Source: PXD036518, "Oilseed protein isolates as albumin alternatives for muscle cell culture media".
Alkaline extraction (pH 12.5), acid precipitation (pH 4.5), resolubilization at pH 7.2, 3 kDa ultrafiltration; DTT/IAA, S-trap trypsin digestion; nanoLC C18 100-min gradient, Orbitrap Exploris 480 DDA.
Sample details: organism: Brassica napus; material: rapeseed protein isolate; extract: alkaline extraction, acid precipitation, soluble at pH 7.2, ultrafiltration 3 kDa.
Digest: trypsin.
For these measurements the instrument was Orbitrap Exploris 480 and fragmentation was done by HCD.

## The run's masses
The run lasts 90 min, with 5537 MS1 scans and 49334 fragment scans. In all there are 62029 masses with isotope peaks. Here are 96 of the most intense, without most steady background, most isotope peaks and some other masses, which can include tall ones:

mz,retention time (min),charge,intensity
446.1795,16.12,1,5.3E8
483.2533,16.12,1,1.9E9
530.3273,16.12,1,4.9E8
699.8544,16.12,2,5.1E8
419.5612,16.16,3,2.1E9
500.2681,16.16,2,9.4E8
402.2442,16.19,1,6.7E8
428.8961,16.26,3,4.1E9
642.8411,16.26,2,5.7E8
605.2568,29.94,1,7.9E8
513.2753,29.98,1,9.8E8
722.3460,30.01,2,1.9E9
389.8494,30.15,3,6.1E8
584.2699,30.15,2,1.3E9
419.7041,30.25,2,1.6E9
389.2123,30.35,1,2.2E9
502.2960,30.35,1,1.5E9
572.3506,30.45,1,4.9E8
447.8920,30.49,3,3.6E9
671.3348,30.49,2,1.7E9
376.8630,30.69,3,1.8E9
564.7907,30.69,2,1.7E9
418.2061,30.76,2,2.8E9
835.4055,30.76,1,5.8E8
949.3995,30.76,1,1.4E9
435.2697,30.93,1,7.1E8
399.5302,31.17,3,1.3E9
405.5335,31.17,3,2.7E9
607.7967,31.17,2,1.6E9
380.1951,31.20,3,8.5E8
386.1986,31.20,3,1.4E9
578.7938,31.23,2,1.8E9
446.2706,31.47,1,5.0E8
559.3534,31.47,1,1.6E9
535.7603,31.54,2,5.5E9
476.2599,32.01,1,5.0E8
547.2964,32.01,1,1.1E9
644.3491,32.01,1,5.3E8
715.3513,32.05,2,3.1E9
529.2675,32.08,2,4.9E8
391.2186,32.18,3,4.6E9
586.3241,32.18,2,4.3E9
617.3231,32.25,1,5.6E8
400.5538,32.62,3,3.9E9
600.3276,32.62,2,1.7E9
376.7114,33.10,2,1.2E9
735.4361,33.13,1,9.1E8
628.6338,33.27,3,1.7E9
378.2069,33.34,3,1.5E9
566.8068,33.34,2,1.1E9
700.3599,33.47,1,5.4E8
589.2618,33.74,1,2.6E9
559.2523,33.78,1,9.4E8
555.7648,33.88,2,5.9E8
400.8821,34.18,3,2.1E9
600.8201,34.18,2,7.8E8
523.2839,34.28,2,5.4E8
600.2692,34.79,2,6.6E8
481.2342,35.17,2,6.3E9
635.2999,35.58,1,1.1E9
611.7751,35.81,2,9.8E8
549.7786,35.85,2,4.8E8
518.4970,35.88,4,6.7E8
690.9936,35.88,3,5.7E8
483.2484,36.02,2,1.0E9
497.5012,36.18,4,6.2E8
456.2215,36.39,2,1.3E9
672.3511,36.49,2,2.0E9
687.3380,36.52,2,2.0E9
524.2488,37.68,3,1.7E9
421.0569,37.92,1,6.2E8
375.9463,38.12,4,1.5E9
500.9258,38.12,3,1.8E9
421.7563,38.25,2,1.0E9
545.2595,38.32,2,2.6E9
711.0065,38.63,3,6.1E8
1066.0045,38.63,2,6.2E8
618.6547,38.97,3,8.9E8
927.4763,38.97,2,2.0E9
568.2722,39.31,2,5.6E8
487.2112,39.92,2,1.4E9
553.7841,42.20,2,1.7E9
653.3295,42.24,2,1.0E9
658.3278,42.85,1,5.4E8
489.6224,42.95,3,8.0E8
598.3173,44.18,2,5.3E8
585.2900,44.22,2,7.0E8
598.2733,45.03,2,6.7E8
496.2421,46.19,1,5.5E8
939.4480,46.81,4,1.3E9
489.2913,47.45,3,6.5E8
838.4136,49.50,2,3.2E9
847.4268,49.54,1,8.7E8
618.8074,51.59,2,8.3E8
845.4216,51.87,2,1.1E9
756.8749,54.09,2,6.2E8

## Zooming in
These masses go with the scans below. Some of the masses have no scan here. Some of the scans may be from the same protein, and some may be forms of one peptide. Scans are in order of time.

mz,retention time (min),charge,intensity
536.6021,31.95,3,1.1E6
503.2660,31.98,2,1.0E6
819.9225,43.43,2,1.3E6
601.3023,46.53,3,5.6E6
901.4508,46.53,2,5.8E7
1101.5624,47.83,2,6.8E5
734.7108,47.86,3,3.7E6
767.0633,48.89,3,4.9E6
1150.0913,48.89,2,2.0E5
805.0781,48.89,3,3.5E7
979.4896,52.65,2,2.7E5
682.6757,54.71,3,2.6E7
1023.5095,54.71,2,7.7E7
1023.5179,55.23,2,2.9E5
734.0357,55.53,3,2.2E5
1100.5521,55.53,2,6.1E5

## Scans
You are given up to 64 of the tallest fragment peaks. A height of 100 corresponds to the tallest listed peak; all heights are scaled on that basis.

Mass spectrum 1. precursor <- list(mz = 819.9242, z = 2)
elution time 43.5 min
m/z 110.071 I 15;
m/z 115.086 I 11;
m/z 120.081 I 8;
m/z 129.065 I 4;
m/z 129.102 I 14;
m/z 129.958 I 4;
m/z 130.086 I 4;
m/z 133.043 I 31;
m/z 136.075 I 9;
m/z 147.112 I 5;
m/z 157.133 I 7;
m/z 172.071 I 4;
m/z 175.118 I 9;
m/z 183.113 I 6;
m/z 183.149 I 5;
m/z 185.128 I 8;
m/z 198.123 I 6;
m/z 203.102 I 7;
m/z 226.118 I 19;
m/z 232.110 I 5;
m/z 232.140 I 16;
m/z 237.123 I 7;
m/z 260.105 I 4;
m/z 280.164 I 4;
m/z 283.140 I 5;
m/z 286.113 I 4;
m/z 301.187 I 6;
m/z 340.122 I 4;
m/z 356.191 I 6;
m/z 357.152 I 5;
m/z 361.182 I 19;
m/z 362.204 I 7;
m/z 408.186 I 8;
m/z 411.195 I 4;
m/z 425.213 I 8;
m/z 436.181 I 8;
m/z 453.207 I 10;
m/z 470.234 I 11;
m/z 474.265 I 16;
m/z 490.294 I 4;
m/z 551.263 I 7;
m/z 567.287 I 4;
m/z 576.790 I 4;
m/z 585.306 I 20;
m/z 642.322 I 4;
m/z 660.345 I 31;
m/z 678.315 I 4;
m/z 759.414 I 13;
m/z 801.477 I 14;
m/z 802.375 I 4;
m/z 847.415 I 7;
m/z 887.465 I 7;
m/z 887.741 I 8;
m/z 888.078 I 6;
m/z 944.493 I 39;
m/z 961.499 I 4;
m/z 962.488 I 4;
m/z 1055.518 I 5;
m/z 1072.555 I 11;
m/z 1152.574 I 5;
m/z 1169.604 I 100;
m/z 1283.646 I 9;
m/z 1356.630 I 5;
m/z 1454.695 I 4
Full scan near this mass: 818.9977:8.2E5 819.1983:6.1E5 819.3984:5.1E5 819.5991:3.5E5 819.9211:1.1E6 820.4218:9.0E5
Fragment ions:
- internal AG, 129.065
- a2, 157.133
- internal GN, 172.071
- y1, 175.118
- b2, 185.128
- internal PQ-CO, 198.123
- internal PQ, 226.118
- y2, 232.140
- internal PQG, 283.140
- internal GNN, 286.113
- b4, 356.191
- internal AGNN, 357.152
- y3, 361.182
- internal PQGQ, 411.195
- b5-NH3, 453.207
- b5, 470.234
- y4, 474.265
- b6, 567.287
- y10-NH3(2+), 576.790
- y10(2+), 585.306
- y11(2+), 642.322
- y5, 660.345
- b7-NH3, 678.315
- y6, 759.414
- y7, 887.465
- y8, 944.493
- y9-NH3, 1055.518
- y9, 1072.555
- y10-NH3, 1152.574
- y10, 1169.604
- y11, 1283.646
Candidates, best first:
1. LAGNNPQGQVWIEGR | 0.99
Source protein: Cruciferin (CRUA, P11090) (or a close relative)

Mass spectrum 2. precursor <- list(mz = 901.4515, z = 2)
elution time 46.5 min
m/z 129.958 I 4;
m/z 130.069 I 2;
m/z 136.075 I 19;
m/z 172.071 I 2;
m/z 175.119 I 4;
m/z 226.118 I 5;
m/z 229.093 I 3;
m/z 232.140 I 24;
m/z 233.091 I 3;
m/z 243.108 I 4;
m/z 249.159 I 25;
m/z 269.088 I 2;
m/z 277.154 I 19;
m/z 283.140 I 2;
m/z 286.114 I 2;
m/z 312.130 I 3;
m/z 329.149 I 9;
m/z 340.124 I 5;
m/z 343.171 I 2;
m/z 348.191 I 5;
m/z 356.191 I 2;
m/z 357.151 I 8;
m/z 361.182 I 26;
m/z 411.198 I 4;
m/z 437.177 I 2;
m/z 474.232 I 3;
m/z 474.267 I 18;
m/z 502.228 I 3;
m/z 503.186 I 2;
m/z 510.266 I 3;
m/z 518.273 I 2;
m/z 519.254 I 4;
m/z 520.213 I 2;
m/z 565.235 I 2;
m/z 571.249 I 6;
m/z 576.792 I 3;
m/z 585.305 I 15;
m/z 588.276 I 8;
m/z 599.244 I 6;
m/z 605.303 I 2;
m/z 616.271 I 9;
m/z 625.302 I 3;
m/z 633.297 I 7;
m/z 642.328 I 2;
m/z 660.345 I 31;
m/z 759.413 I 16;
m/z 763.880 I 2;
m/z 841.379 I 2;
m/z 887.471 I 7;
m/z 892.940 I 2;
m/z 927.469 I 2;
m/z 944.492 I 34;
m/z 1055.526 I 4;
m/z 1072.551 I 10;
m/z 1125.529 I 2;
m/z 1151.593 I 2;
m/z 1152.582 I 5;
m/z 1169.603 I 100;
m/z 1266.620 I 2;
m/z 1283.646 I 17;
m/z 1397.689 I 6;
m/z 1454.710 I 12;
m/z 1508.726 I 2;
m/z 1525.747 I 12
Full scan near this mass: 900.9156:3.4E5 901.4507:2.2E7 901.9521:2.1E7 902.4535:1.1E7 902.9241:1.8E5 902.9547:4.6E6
Relative to scan 1, this peptide measures about 163.05 Da heavier. Recurring here: that scan's y6, y7, y8, y9, y10, y10(2+), y11 and y11(2+). Moved by the same mass: that scan's b2 to 348.191 (b3 here), b4 to 519.254 (b5 here), b5 to 633.297 (b6 here).
Fragment ions:
- Y immonium, 136.075
- internal GN, 172.071
- y1, 175.119
- internal PQ, 226.118
- internal NN, 229.093
- y2, 232.140
- internal AGN, 243.108
- a2, 249.159
- b2, 277.154
- internal PQG, 283.140
- internal GNN, 286.114
- y3-H2O, 343.171
- b3, 348.191
- internal LAGN, 356.191
- internal AGNN, 357.151
- y3, 361.182
- internal PQGQ, 411.198
- y4, 474.267
- b5-NH3, 502.228
- internal PQGQV, 510.266
- b5, 519.254
- y10-NH3(2+), 576.792
- y10(2+), 585.305
- a6, 605.303
- b6-NH3, 616.271
- b6, 633.297
- y11(2+), 642.328
- y5, 660.345
- y6, 759.413
- b8-NH3, 841.379
- y7, 887.471
- prec-NH3(2+), 892.940
- y8-NH3, 927.469
- y8, 944.492
- y9-NH3, 1055.526
- y9, 1072.551
- b11-NH3, 1125.529
- y10-H2O, 1151.593
- y10-NH3, 1152.582
- y10, 1169.603
- y11-NH3, 1266.620
- y11, 1283.646
- y12, 1397.689
- y13, 1454.710
- y14-NH3, 1508.726
- y14, 1525.747
Candidates, best first:
1. YLAGNNPQGQVWIEGR | 0.99
Source protein: Cruciferin (CRUA, P11090) (or a close relative)

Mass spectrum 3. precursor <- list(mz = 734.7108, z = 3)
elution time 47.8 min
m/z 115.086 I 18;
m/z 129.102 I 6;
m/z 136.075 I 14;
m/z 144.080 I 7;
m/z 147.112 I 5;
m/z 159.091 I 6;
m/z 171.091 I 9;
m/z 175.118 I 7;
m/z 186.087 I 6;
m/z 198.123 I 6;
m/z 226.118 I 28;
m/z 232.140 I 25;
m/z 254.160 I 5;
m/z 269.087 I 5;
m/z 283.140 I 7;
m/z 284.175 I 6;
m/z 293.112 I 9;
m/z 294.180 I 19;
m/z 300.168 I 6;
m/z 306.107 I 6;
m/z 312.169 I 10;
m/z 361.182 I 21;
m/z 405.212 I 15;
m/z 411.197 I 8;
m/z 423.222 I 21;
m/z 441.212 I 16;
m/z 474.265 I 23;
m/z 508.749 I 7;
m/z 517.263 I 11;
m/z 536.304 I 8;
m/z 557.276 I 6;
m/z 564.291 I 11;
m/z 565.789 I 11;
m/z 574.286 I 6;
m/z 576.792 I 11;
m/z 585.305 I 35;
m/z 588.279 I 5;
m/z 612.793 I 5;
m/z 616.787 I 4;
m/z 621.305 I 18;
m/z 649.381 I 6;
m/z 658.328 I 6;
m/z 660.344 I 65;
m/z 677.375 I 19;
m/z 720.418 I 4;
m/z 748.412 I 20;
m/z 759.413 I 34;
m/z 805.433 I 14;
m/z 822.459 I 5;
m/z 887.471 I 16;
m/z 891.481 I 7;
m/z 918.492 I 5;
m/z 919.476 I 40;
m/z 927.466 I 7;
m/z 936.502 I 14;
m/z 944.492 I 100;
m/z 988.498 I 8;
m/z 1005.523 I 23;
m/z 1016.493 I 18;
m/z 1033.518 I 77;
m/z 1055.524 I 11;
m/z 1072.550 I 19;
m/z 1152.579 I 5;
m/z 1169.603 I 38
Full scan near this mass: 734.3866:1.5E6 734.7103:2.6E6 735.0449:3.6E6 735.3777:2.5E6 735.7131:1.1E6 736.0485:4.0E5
Against scan 2, this peptide measures about 400.22 Da heavier. Shared peaks include that scan's y4, y5, y6, y7, y8, y9, y10 and y10(2+). Moved by the same mass: scan 2's b2 to 677.375 (b5 here), b3 to 748.412 (b6 here), b5 to 919.476 (b8 here), b6 to 1033.518 (b9 here).
Fragment ions:
- Y immonium, 136.075
- W immonium, 159.091
- y1, 175.118
- internal QG, 186.087
- internal PQ-CO, 198.123
- internal PQ, 226.118
- y2, 232.140
- b2, 254.160
- internal PQG, 283.140
- internal WI, 300.168
- y3, 361.182
- internal YLAG, 405.212
- internal PQGQ, 411.197
- y4, 474.265
- b9-NH3(2+), 508.749
- b9(2+), 517.263
- b10-NH3(2+), 557.276
- b4, 564.291
- b10(2+), 565.789
- y10-NH3(2+), 576.792
- y10(2+), 585.305
- b11-NH3(2+), 621.305
- a5, 649.381
- b12(2+), 658.328
- y5, 660.344
- b5, 677.375
- a6, 720.418
- b6, 748.412
- y6, 759.413
- b7, 805.433
- y7, 887.471
- a8, 891.481
- b8, 919.476
- y8-NH3, 927.466
- y8, 944.492
- a9, 1005.523
- b9-NH3, 1016.493
- b9, 1033.518
- y9-NH3, 1055.524
- y9, 1072.550
- y10-NH3, 1152.579
- y10, 1169.603
Candidates, best first:
1. RPFYLAGNNPQGQVWIEGR | 0.99
Source protein: Cruciferin (CRUA, P11090) (or a close relative)

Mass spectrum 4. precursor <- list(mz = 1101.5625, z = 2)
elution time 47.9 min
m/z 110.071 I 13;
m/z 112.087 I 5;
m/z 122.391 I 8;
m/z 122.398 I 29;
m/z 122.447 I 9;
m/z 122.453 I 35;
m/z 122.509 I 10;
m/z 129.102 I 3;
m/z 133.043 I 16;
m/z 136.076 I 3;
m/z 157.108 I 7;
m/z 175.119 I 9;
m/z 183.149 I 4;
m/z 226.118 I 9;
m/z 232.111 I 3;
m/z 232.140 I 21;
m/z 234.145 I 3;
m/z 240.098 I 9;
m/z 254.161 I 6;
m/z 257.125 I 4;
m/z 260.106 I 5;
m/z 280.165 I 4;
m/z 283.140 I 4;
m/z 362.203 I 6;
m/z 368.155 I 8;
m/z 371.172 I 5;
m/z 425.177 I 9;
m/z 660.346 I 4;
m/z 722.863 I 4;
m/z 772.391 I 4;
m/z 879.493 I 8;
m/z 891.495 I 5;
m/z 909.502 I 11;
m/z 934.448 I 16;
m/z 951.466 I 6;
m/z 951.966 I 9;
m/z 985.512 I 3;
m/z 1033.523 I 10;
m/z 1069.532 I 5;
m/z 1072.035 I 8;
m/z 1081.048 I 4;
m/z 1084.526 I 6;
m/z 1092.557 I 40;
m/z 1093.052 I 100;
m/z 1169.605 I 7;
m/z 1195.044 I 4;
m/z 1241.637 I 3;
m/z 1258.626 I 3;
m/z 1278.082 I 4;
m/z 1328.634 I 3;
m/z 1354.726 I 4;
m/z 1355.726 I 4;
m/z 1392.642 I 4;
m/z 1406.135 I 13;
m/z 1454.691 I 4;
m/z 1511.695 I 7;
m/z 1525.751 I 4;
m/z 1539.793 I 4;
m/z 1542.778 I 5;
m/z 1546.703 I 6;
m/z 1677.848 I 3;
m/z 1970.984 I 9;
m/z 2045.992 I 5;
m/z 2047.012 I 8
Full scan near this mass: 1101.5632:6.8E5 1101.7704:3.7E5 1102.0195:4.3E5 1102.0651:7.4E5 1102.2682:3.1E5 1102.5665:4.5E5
Same neutral mass as scan 3, at another charge and at about the same time. Recurring here: scan 3's b2, b9, y1, y2, y5 and y10.
Fragment ions:
- R-NH3 immonium, 112.087
- Y immonium, 136.076
- y1-H2O, 157.108
- y1, 175.119
- y2, 232.140
- b2, 254.161
- internal PQG, 283.140
- y5, 660.346
- b9, 1033.523
- prec-H2O(2+), 1092.557
- prec-NH3(2+), 1093.052
- y10, 1169.605
- b11, 1258.626
- y14, 1525.751
- b14, 1542.778
- b17, 1970.984
Candidates, best first:
1. RPFYLAGNNPQGQVWIEGR | 0.99
Source protein: Cruciferin (CRUA, P11090) (or a close relative)

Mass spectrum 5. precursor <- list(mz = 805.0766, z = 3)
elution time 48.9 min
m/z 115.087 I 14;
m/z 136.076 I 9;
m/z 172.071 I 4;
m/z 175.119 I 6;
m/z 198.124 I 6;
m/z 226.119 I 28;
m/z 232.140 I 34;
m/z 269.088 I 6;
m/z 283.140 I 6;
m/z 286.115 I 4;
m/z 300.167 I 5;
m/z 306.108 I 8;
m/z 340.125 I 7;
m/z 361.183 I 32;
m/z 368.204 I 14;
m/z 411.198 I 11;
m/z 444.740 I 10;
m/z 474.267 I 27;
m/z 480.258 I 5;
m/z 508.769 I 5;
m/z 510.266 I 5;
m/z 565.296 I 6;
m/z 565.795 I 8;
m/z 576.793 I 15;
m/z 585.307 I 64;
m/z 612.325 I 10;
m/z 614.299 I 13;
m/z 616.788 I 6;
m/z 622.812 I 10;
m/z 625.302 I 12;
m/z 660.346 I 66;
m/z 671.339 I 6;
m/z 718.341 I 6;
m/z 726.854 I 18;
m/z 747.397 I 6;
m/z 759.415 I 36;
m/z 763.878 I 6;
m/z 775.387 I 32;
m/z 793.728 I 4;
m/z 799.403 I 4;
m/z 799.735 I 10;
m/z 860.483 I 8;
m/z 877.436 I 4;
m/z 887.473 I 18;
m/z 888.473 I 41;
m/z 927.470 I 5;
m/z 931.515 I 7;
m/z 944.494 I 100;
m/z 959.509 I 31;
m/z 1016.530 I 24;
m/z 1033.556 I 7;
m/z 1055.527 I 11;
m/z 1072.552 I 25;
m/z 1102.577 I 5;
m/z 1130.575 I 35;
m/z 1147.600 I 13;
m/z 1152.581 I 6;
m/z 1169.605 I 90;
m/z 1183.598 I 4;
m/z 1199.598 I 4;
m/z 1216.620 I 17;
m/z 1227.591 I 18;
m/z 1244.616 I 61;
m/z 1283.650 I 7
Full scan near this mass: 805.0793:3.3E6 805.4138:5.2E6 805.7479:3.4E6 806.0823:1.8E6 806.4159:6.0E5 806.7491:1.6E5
Relative to scan 3, the neutral mass is about 211.10 Da heavier. The peaks in common include that scan's y4, y5, y6, y7, y8, y9, y10 and y10(2+). Moved by the same mass: that scan's b4 to 775.387 (b6 here), b5 to 888.473 (b7 here), b6 to 959.509 (b8 here), b7 to 1016.530 (b9 here), b8 to 1130.575 (b10 here).
Fragment ions:
- Y immonium, 136.076
- internal GN, 172.071
- y1, 175.119
- internal PQ-CO, 198.124
- internal PQ, 226.119
- y2, 232.140
- internal PQG, 283.140
- internal GNN, 286.115
- y3, 361.183
- b3, 368.204
- internal PQGQ, 411.198
- b7(2+), 444.740
- y4, 474.267
- b8(2+), 480.258
- b9(2+), 508.769
- internal PQGQV, 510.266
- b10(2+), 565.795
- y10-NH3(2+), 576.793
- y10(2+), 585.307
- b5, 612.325
- b11-NH3(2+), 614.299
- b11(2+), 622.812
- y5, 660.346
- b12(2+), 671.339
- b13-NH3(2+), 726.854
- a6, 747.397
- y6, 759.415
- b14(2+), 763.878
- b6, 775.387
- prec-NH3(3+), 799.403
- prec-NH3(3+)+i, 799.735
- a7, 860.483
- b16(2+), 877.436
- y7, 887.473
- b7, 888.473
- y8-NH3, 927.470
- a8, 931.515
- y8, 944.494
- b8, 959.509
- b9, 1016.530
- y9-NH3, 1055.527
- y9, 1072.552
- a10, 1102.577
- b10, 1130.575
- y10-NH3, 1152.581
- y10, 1169.605
- a11, 1216.620
- b11-NH3, 1227.591
- b11, 1244.616
- y11, 1283.650
Candidates, best first:
1. NPRPFYLAGNNPQGQVWIEGR | 0.99
Source protein: Cruciferin (CRUA, P11090) (or a close relative)

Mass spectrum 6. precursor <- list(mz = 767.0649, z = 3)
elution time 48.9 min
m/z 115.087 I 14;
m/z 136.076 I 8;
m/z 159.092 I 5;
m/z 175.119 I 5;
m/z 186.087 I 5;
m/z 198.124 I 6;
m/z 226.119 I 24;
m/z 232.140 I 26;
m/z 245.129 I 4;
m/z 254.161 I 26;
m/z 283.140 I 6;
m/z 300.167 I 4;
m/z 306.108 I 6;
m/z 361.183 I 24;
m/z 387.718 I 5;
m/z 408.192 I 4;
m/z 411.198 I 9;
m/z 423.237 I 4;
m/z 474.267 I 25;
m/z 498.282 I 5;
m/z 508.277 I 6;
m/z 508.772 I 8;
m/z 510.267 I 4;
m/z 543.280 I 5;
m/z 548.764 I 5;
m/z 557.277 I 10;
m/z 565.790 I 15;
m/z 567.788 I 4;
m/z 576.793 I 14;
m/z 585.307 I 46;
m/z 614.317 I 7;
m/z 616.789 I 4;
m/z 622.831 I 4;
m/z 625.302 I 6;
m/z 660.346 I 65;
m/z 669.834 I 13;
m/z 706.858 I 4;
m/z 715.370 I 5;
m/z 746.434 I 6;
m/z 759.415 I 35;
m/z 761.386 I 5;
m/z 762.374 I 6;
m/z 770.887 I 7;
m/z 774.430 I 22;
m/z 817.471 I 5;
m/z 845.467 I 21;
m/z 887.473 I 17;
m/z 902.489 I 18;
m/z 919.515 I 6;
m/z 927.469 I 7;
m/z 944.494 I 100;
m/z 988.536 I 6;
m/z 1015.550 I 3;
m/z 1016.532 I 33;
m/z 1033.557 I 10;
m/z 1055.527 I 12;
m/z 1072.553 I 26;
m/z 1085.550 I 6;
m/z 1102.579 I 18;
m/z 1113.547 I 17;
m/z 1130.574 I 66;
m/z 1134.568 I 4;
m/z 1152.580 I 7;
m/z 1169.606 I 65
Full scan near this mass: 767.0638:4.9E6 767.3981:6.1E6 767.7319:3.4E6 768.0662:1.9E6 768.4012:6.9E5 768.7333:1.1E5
Against scan 3, the neutral mass is about 97.06 Da heavier. Shared peaks include that scan's y4, y5, y6, y7, y8, y9, y10 and y10(2+). Moved by the same mass: scan 3's b5 to 774.430 (b6 here), b6 to 845.467 (b7 here), b7 to 902.489 (b8 here), b8 to 1016.532 (b9 here), b9 to 1130.574 (b10 here).
Fragment ions:
- Y immonium, 136.076
- W immonium, 159.092
- y1, 175.119
- internal QG, 186.087
- internal PQ-CO, 198.124
- internal PQ, 226.119
- y2, 232.140
- internal PF, 245.129
- b2, 254.161
- internal PQG, 283.140
- y3, 361.183
- b6(2+), 387.718
- internal PFY, 408.192
- internal PQGQ, 411.198
- b7(2+), 423.237
- y4, 474.267
- b4, 498.282
- b9(2+), 508.772
- internal PQGQV, 510.267
- b10-NH3(2+), 557.277
- b10(2+), 565.790
- y10-NH3(2+), 576.793
- y10(2+), 585.307
- b11(2+), 614.317
- y5, 660.346
- b12-NH3(2+), 669.834
- b13(2+), 706.858
- a6, 746.434
- y6, 759.415
- prec-NH3(3+), 761.386
- b14-NH3(2+), 762.374
- b14(2+), 770.887
- b6, 774.430
- a7, 817.471
- b7, 845.467
- y7, 887.473
- b8, 902.489
- y8-NH3, 927.469
- y8, 944.494
- a9, 988.536
- b9, 1016.532
- y9-NH3, 1055.527
- y9, 1072.553
- a10, 1102.579
- b10-NH3, 1113.547
- b10, 1130.574
- y10-NH3, 1152.580
- y10, 1169.606
Candidates, best first:
1. PRPFYLAGNNPQGQVWIEGR | 0.99
Source protein: Cruciferin (CRUA, P11090) (or a close relative)

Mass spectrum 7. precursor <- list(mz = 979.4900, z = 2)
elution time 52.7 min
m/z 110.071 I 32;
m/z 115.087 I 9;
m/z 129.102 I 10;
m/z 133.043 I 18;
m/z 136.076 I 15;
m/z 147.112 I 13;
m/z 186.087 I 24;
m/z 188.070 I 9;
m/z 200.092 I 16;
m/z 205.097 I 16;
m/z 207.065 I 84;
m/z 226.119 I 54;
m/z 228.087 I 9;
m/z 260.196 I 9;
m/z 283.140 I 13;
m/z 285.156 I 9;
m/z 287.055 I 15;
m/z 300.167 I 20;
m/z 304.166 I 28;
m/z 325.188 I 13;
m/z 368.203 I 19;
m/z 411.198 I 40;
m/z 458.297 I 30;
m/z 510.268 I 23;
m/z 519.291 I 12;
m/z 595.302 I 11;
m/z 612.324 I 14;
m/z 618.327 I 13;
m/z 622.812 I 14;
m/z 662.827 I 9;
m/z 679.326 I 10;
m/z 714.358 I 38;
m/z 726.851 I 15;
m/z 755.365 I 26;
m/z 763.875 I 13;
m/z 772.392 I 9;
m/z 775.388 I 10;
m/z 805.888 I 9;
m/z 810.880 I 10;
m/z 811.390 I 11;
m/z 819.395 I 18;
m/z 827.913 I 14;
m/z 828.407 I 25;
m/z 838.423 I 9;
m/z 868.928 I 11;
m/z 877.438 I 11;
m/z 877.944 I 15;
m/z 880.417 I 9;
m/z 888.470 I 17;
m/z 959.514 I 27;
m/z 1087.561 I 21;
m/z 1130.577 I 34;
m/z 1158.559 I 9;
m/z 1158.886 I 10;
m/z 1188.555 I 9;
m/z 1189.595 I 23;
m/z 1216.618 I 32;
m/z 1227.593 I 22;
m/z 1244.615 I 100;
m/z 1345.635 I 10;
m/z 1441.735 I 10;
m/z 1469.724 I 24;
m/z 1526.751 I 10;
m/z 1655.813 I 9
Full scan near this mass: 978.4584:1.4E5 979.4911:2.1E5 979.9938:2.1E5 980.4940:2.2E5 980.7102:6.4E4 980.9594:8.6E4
Relative to scan 5, this peptide measures about 455.24 Da lighter. Recurring here: scan 5's b6, b7, b8, b10, b11, b11(2+), b14(2+) and b16(2+). Shifted by that mass: that scan's y5 to 205.097 (y1 here), y6 to 304.166 (y2 here), y10 to 714.358 (y6 here), y11 to 828.407 (y7 here).
Fragment ions:
- Y immonium, 136.076
- internal QG, 186.087
- y1, 205.097
- internal PQ, 226.119
- internal PQG, 283.140
- internal GQV, 285.156
- y2, 304.166
- b3, 368.203
- internal PQGQ, 411.198
- internal PQGQV, 510.268
- b5-NH3, 595.302
- b5, 612.324
- b11(2+), 622.812
- b12-NH3(2+), 662.827
- y6, 714.358
- b13-NH3(2+), 726.851
- b14-NH3(2+), 755.365
- b14(2+), 763.875
- b6, 775.388
- b15-NH3(2+), 819.395
- b15(2+), 827.913
- y7, 828.407
- b16-NH3(2+), 868.928
- b16(2+), 877.438
- b16(2+)+i, 877.944
- b7, 888.470
- b8, 959.514
- b10, 1130.577
- a11, 1216.618
- b11-NH3, 1227.593
- b11, 1244.615
- a13, 1441.735
- b13, 1469.724
- b14, 1526.751
Candidates, best first:
1. NPRPFYLAGNNPQGQVW | 0.99
Source protein: Cruciferin (CRUA, P11090) (or a close relative)

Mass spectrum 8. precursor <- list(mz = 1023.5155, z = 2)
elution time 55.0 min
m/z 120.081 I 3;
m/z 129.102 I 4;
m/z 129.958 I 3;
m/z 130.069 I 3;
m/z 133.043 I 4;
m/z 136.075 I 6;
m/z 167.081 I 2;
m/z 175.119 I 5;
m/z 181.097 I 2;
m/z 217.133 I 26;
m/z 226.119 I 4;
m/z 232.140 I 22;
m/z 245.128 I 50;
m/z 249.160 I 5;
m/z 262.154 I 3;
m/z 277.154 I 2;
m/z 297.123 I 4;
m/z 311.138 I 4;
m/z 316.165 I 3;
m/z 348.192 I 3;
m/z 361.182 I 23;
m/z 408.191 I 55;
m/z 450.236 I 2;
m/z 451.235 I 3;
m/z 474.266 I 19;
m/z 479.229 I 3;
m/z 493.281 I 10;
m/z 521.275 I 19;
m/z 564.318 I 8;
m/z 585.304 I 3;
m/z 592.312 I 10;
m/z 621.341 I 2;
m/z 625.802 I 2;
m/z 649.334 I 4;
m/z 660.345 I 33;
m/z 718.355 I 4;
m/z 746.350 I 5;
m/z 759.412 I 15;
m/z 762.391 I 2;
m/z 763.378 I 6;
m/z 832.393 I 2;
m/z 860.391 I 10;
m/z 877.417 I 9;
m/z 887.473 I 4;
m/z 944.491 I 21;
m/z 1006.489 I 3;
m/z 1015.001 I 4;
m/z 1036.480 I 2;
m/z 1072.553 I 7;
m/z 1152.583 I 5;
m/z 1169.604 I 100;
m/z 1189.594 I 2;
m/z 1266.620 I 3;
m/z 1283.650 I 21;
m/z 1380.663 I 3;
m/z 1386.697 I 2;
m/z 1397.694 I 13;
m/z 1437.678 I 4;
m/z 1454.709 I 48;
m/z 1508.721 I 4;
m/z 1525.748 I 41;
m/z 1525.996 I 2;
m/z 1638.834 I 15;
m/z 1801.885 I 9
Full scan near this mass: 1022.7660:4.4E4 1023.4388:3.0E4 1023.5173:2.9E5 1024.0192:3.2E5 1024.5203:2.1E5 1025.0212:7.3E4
Against scan 4, the neutral mass is about 156.09 Da lighter. Recurring here: that scan's y1, y2, y5, y10 and y14. Shifted by that mass: scan 4's b9 to 877.417 (b8 here).
Fragment ions:
- F immonium, 120.081
- Y immonium, 136.075
- y1, 175.119
- a2, 217.133
- internal PQ, 226.119
- y2, 232.140
- b2, 245.128
- internal YL-CO, 249.160
- internal YL, 277.154
- internal FY, 311.138
- internal YLA, 348.192
- y3, 361.182
- b3, 408.191
- y4, 474.266
- a4, 493.281
- b4, 521.275
- a5, 564.318
- y10(2+), 585.304
- b5, 592.312
- a6, 621.341
- b6, 649.334
- y5, 660.345
- b7-NH3, 746.350
- y6, 759.412
- b7, 763.378
- b8-NH3, 860.391
- b8, 877.417
- y7, 887.473
- y8, 944.491
- prec-NH3(2+), 1015.001
- y9, 1072.553
- y10-NH3, 1152.583
- y10, 1169.604
- y11-NH3, 1266.620
- y11, 1283.650
- y12-NH3, 1380.663
- y12, 1397.694
- y13-NH3, 1437.678
- y13, 1454.709
- y14-NH3, 1508.721
- y14, 1525.748
- y15, 1638.834
- y16, 1801.885
Candidates, best first:
1. PFYLAGNNPQGQVWIEGR | 0.99
Source protein: Cruciferin (CRUA, P11090) (or a close relative)

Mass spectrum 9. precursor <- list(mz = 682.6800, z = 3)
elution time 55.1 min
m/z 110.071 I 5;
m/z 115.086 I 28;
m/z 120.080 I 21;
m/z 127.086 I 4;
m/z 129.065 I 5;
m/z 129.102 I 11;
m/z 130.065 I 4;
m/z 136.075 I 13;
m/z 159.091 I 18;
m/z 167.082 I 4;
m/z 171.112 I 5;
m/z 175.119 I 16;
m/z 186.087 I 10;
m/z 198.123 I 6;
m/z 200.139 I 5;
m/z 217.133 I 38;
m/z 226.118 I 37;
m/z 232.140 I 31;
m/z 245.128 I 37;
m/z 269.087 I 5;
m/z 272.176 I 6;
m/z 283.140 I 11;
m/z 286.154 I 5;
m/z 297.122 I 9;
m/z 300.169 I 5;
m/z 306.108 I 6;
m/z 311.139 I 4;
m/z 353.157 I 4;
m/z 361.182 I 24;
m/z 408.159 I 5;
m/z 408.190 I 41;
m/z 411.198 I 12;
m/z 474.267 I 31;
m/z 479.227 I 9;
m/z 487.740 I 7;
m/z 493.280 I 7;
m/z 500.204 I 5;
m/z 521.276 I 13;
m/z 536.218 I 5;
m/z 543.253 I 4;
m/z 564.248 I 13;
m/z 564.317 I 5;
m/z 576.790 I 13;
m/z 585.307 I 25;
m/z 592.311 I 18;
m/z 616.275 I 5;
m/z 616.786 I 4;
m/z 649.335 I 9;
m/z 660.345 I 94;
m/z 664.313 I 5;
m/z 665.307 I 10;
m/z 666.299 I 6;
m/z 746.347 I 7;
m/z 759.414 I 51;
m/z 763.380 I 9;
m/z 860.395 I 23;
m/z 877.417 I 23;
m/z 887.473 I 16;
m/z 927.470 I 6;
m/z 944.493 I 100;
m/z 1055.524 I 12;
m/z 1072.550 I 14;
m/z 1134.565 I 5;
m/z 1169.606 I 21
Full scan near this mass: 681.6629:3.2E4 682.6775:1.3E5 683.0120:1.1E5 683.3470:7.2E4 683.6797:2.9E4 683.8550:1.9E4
Same neutral mass as scan 8, at another charge and at about the same time. Shared peaks include that scan's y4, y5, y6, y7, y8, y9, y10 and y10(2+).
Fragment ions:
- F immonium, 120.080
- internal AG, 129.065
- Y immonium, 136.075
- W immonium, 159.091
- y1, 175.119
- internal QG, 186.087
- internal PQ-CO, 198.123
- a2, 217.133
- internal PQ, 226.118
- y2, 232.140
- b2, 245.128
- internal WI-CO, 272.176
- internal PQG, 283.140
- internal VW, 286.154
- internal WI, 300.169
- internal FY, 311.139
- y3, 361.182
- b3, 408.190
- internal PQGQ, 411.198
- y4, 474.267
- a4, 493.280
- b4, 521.276
- a5, 564.317
- y10-NH3(2+), 576.790
- y10(2+), 585.307
- b5, 592.311
- b6, 649.335
- y5, 660.345
- b7-NH3, 746.347
- y6, 759.414
- b7, 763.380
- b8-NH3, 860.395
- b8, 877.417
- y7, 887.473
- y8-NH3, 927.470
- y8, 944.493
- y9-NH3, 1055.524
- y9, 1072.550
- y10, 1169.606
Candidates, best first:
1. PFYLAGNNPQGQVWIEGR | 0.99
Source protein: Cruciferin (CRUA, P11090) (or a close relative)

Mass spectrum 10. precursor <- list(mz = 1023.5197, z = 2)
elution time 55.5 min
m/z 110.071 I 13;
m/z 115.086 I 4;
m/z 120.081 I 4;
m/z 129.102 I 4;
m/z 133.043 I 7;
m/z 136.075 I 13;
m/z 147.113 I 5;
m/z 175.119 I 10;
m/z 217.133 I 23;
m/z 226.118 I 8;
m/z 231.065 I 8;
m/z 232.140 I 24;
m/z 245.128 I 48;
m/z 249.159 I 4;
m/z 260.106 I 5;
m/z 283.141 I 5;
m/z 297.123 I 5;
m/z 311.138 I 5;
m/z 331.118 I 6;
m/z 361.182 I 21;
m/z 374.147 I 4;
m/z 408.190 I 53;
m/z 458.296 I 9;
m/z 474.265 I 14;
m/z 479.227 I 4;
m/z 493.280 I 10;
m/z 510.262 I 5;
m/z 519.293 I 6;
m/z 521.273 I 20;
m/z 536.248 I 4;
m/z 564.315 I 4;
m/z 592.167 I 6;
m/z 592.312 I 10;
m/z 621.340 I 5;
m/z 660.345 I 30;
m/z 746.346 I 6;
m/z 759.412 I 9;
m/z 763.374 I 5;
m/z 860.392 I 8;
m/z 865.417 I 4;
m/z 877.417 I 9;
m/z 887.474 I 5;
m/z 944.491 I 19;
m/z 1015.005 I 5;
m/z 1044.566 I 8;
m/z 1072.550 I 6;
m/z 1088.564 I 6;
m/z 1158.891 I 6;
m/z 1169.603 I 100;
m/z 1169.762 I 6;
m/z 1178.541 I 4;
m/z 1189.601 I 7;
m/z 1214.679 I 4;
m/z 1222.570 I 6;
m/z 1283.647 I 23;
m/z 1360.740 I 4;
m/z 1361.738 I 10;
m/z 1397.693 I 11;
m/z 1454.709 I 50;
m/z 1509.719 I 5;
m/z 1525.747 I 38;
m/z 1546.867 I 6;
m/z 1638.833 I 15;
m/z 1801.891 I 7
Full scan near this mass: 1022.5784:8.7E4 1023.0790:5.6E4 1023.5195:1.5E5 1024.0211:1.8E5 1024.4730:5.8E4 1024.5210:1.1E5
The same neutral mass as scan 9, at another charge and at about the same time. The peaks in common include scan 9's y3, y4, y5, y6, y7, y8, y9 and y10.
Fragment ions:
- F immonium, 120.081
- Y immonium, 136.075
- y1, 175.119
- a2, 217.133
- internal PQ, 226.118
- y2, 232.140
- b2, 245.128
- internal PQG, 283.141
- internal FY, 311.138
- y3, 361.182
- b3, 408.190
- y4, 474.265
- a4, 493.280
- internal PQGQV, 510.262
- b4, 521.273
- a5, 564.315
- b5, 592.312
- y5, 660.345
- b7-NH3, 746.346
- y6, 759.412
- b7, 763.374
- b8-NH3, 860.392
- b8, 877.417
- y7, 887.474
- y8, 944.491
- prec-NH3(2+), 1015.005
- y9, 1072.550
- y10, 1169.603
- y11, 1283.647
- y12, 1397.693
- y13, 1454.709
- y14, 1525.747
- y15, 1638.833
- y16, 1801.891
Candidates, best first:
1. PFYLAGNNPQGQVWIEGR | 0.90
Source protein: Cruciferin (CRUA, P11090) (or a close relative)

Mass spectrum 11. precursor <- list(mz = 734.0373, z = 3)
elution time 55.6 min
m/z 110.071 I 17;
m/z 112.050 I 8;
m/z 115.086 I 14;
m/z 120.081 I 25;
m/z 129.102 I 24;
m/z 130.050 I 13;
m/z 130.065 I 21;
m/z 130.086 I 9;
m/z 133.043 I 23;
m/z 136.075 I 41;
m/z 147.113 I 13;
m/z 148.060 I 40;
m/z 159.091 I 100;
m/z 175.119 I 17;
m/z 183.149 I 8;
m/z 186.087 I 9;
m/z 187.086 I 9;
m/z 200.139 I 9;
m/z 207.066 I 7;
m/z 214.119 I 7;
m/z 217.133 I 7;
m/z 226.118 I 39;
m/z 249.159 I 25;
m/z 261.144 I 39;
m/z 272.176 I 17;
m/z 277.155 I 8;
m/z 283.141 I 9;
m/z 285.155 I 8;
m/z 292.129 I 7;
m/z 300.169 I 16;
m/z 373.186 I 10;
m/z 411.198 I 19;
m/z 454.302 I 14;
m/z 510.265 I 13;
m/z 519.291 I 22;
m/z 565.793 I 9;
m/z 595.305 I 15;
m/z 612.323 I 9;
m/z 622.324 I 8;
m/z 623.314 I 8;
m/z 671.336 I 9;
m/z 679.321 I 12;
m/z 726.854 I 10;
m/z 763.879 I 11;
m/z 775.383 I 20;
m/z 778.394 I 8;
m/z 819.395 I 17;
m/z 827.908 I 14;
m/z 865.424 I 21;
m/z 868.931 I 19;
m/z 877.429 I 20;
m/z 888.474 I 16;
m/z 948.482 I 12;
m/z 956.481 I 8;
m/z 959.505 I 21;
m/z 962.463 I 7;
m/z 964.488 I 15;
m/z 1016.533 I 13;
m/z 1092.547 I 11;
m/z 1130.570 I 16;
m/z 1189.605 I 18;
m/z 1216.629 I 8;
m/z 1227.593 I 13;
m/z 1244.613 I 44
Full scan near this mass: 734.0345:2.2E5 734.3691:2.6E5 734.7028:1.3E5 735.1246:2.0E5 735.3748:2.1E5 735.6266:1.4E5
Compared with scan 5, this peptide measures about 213.12 Da lighter. The peaks in common include that scan's b8, b9, b10, b10(2+), b11, b12(2+), b14(2+) and b16(2+). Moved by the same mass: that scan's y3 to 148.060 (y1 here), y4 to 261.144 (y2 here), y10 to 956.481 (y8 here).
Fragment ions:
- F immonium, 120.081
- y1-H2O, 130.050
- Y immonium, 136.075
- y1, 148.060
- W immonium, 159.091
- internal QG, 186.087
- internal PQ, 226.118
- internal YL-CO, 249.159
- y2, 261.144
- internal WI-CO, 272.176
- internal YL, 277.155
- internal PQG, 283.141
- internal GQV, 285.155
- internal WI, 300.169
- internal PQGQ, 411.198
- internal PQGQV, 510.265
- b10(2+), 565.793
- b5-NH3, 595.305
- b5, 612.323
- b12(2+), 671.336
- b13-NH3(2+), 726.854
- b14(2+), 763.879
- b6, 775.383
- b15-NH3(2+), 819.395
- b15(2+), 827.908
- b16-NH3(2+), 868.931
- b16(2+), 877.429
- b7, 888.474
- y8, 956.481
- b8, 959.505
- b9, 1016.533
- b10, 1130.570
- b11-NH3, 1227.593
- b11, 1244.613
Candidates, best first:
1. NPRPFYLAGNNPQGQVWIE | 0.99
Source protein: Cruciferin (CRUA, P11090) (or a close relative)

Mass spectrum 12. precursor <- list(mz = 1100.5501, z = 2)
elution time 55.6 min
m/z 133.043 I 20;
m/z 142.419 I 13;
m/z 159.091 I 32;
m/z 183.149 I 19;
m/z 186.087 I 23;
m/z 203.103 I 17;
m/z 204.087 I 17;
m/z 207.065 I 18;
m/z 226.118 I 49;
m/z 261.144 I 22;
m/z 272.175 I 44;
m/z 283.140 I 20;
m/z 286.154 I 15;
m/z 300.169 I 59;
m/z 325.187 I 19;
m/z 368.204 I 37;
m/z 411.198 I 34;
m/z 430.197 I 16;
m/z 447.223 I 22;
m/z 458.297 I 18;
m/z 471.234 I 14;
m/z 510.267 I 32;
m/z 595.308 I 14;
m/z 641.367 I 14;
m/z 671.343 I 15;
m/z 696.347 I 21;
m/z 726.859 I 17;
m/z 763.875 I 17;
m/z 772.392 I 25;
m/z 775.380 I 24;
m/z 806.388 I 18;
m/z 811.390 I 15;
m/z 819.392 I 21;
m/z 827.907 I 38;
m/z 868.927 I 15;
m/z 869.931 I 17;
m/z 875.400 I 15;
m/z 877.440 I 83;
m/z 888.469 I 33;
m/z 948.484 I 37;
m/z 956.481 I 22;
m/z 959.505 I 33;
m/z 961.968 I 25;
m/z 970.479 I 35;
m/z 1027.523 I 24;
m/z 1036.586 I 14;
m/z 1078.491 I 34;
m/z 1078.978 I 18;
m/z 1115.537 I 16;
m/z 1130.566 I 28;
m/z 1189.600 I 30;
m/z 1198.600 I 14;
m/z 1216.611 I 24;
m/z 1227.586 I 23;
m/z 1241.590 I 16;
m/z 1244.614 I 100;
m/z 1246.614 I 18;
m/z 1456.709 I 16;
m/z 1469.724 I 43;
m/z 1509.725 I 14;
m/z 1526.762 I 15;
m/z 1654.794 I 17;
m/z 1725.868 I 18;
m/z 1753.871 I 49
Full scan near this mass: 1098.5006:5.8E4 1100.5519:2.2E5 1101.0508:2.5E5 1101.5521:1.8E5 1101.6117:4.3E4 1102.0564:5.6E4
Same neutral mass as scan 11, at another charge and at about the same time. Recurring here: that scan's b10, b11, b12(2+), b14(2+), b15(2+), b16(2+), y2 and y8.
Fragment ions:
- W immonium, 159.091
- internal QG, 186.087
- internal PQ, 226.118
- y2, 261.144
- internal WI-CO, 272.175
- internal PQG, 283.140
- internal VW, 286.154
- internal WI, 300.169
- b3, 368.204
- internal PQGQ, 411.198
- y3, 447.223
- internal GQVW, 471.234
- internal PQGQV, 510.267
- b12(2+), 671.343
- internal PQGQVW, 696.347
- b13-NH3(2+), 726.859
- b14(2+), 763.875
- b6, 775.380
- b15-NH3(2+), 819.392
- b15(2+), 827.907
- b16-NH3(2+), 868.927
- b16(2+), 877.440
- b7, 888.469
- y8, 956.481
- b8, 959.505
- b17-NH3(2+), 961.968
- b17(2+), 970.479
- b10, 1130.566
- b11-NH3, 1227.586
- y11, 1241.590
- b11, 1244.614
- b13, 1469.724
- b14-NH3, 1509.725
- b14, 1526.762
- b15, 1654.794
- a16, 1725.868
- b16, 1753.871
Candidates, best first:
1. NPRPFYLAGNNPQGQVWIE | 0.99
Source protein: Cruciferin (CRUA, P11090) (or a close relative)

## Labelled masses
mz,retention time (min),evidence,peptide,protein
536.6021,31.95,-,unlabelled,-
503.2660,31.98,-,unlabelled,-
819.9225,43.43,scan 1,LAGNNPQGQVWIEGR,CRUA (or a close relative)
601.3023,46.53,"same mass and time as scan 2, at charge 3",YLAGNNPQGQVWIEGR,CRUA (or a close relative)
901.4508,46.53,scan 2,YLAGNNPQGQVWIEGR,CRUA (or a close relative)
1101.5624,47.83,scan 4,RPFYLAGNNPQGQVWIEGR,CRUA (or a close relative)
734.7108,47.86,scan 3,RPFYLAGNNPQGQVWIEGR,CRUA (or a close relative)
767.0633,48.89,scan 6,PRPFYLAGNNPQGQVWIEGR,CRUA (or a close relative)
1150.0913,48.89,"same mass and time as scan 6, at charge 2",PRPFYLAGNNPQGQVWIEGR,CRUA (or a close relative)
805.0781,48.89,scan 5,NPRPFYLAGNNPQGQVWIEGR,CRUA (or a close relative)
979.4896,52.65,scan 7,NPRPFYLAGNNPQGQVW,CRUA (or a close relative)
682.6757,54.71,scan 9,PFYLAGNNPQGQVWIEGR,CRUA (or a close relative)
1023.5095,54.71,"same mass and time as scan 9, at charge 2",PFYLAGNNPQGQVWIEGR,CRUA (or a close relative)
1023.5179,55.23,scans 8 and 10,PFYLAGNNPQGQVWIEGR,CRUA (or a close relative)
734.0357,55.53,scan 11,NPRPFYLAGNNPQGQVWIE,CRUA (or a close relative)
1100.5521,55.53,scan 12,NPRPFYLAGNNPQGQVWIE,CRUA (or a close relative)

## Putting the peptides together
- Scans 1, 2, 3, 4, 5, 6, 7, 8, 9, 10, 11 and 12: 8 peptides of Cruciferin (CRUA, P11090). These scans cover residues 213-233 of its 488 residues. Each could also come from a close relative.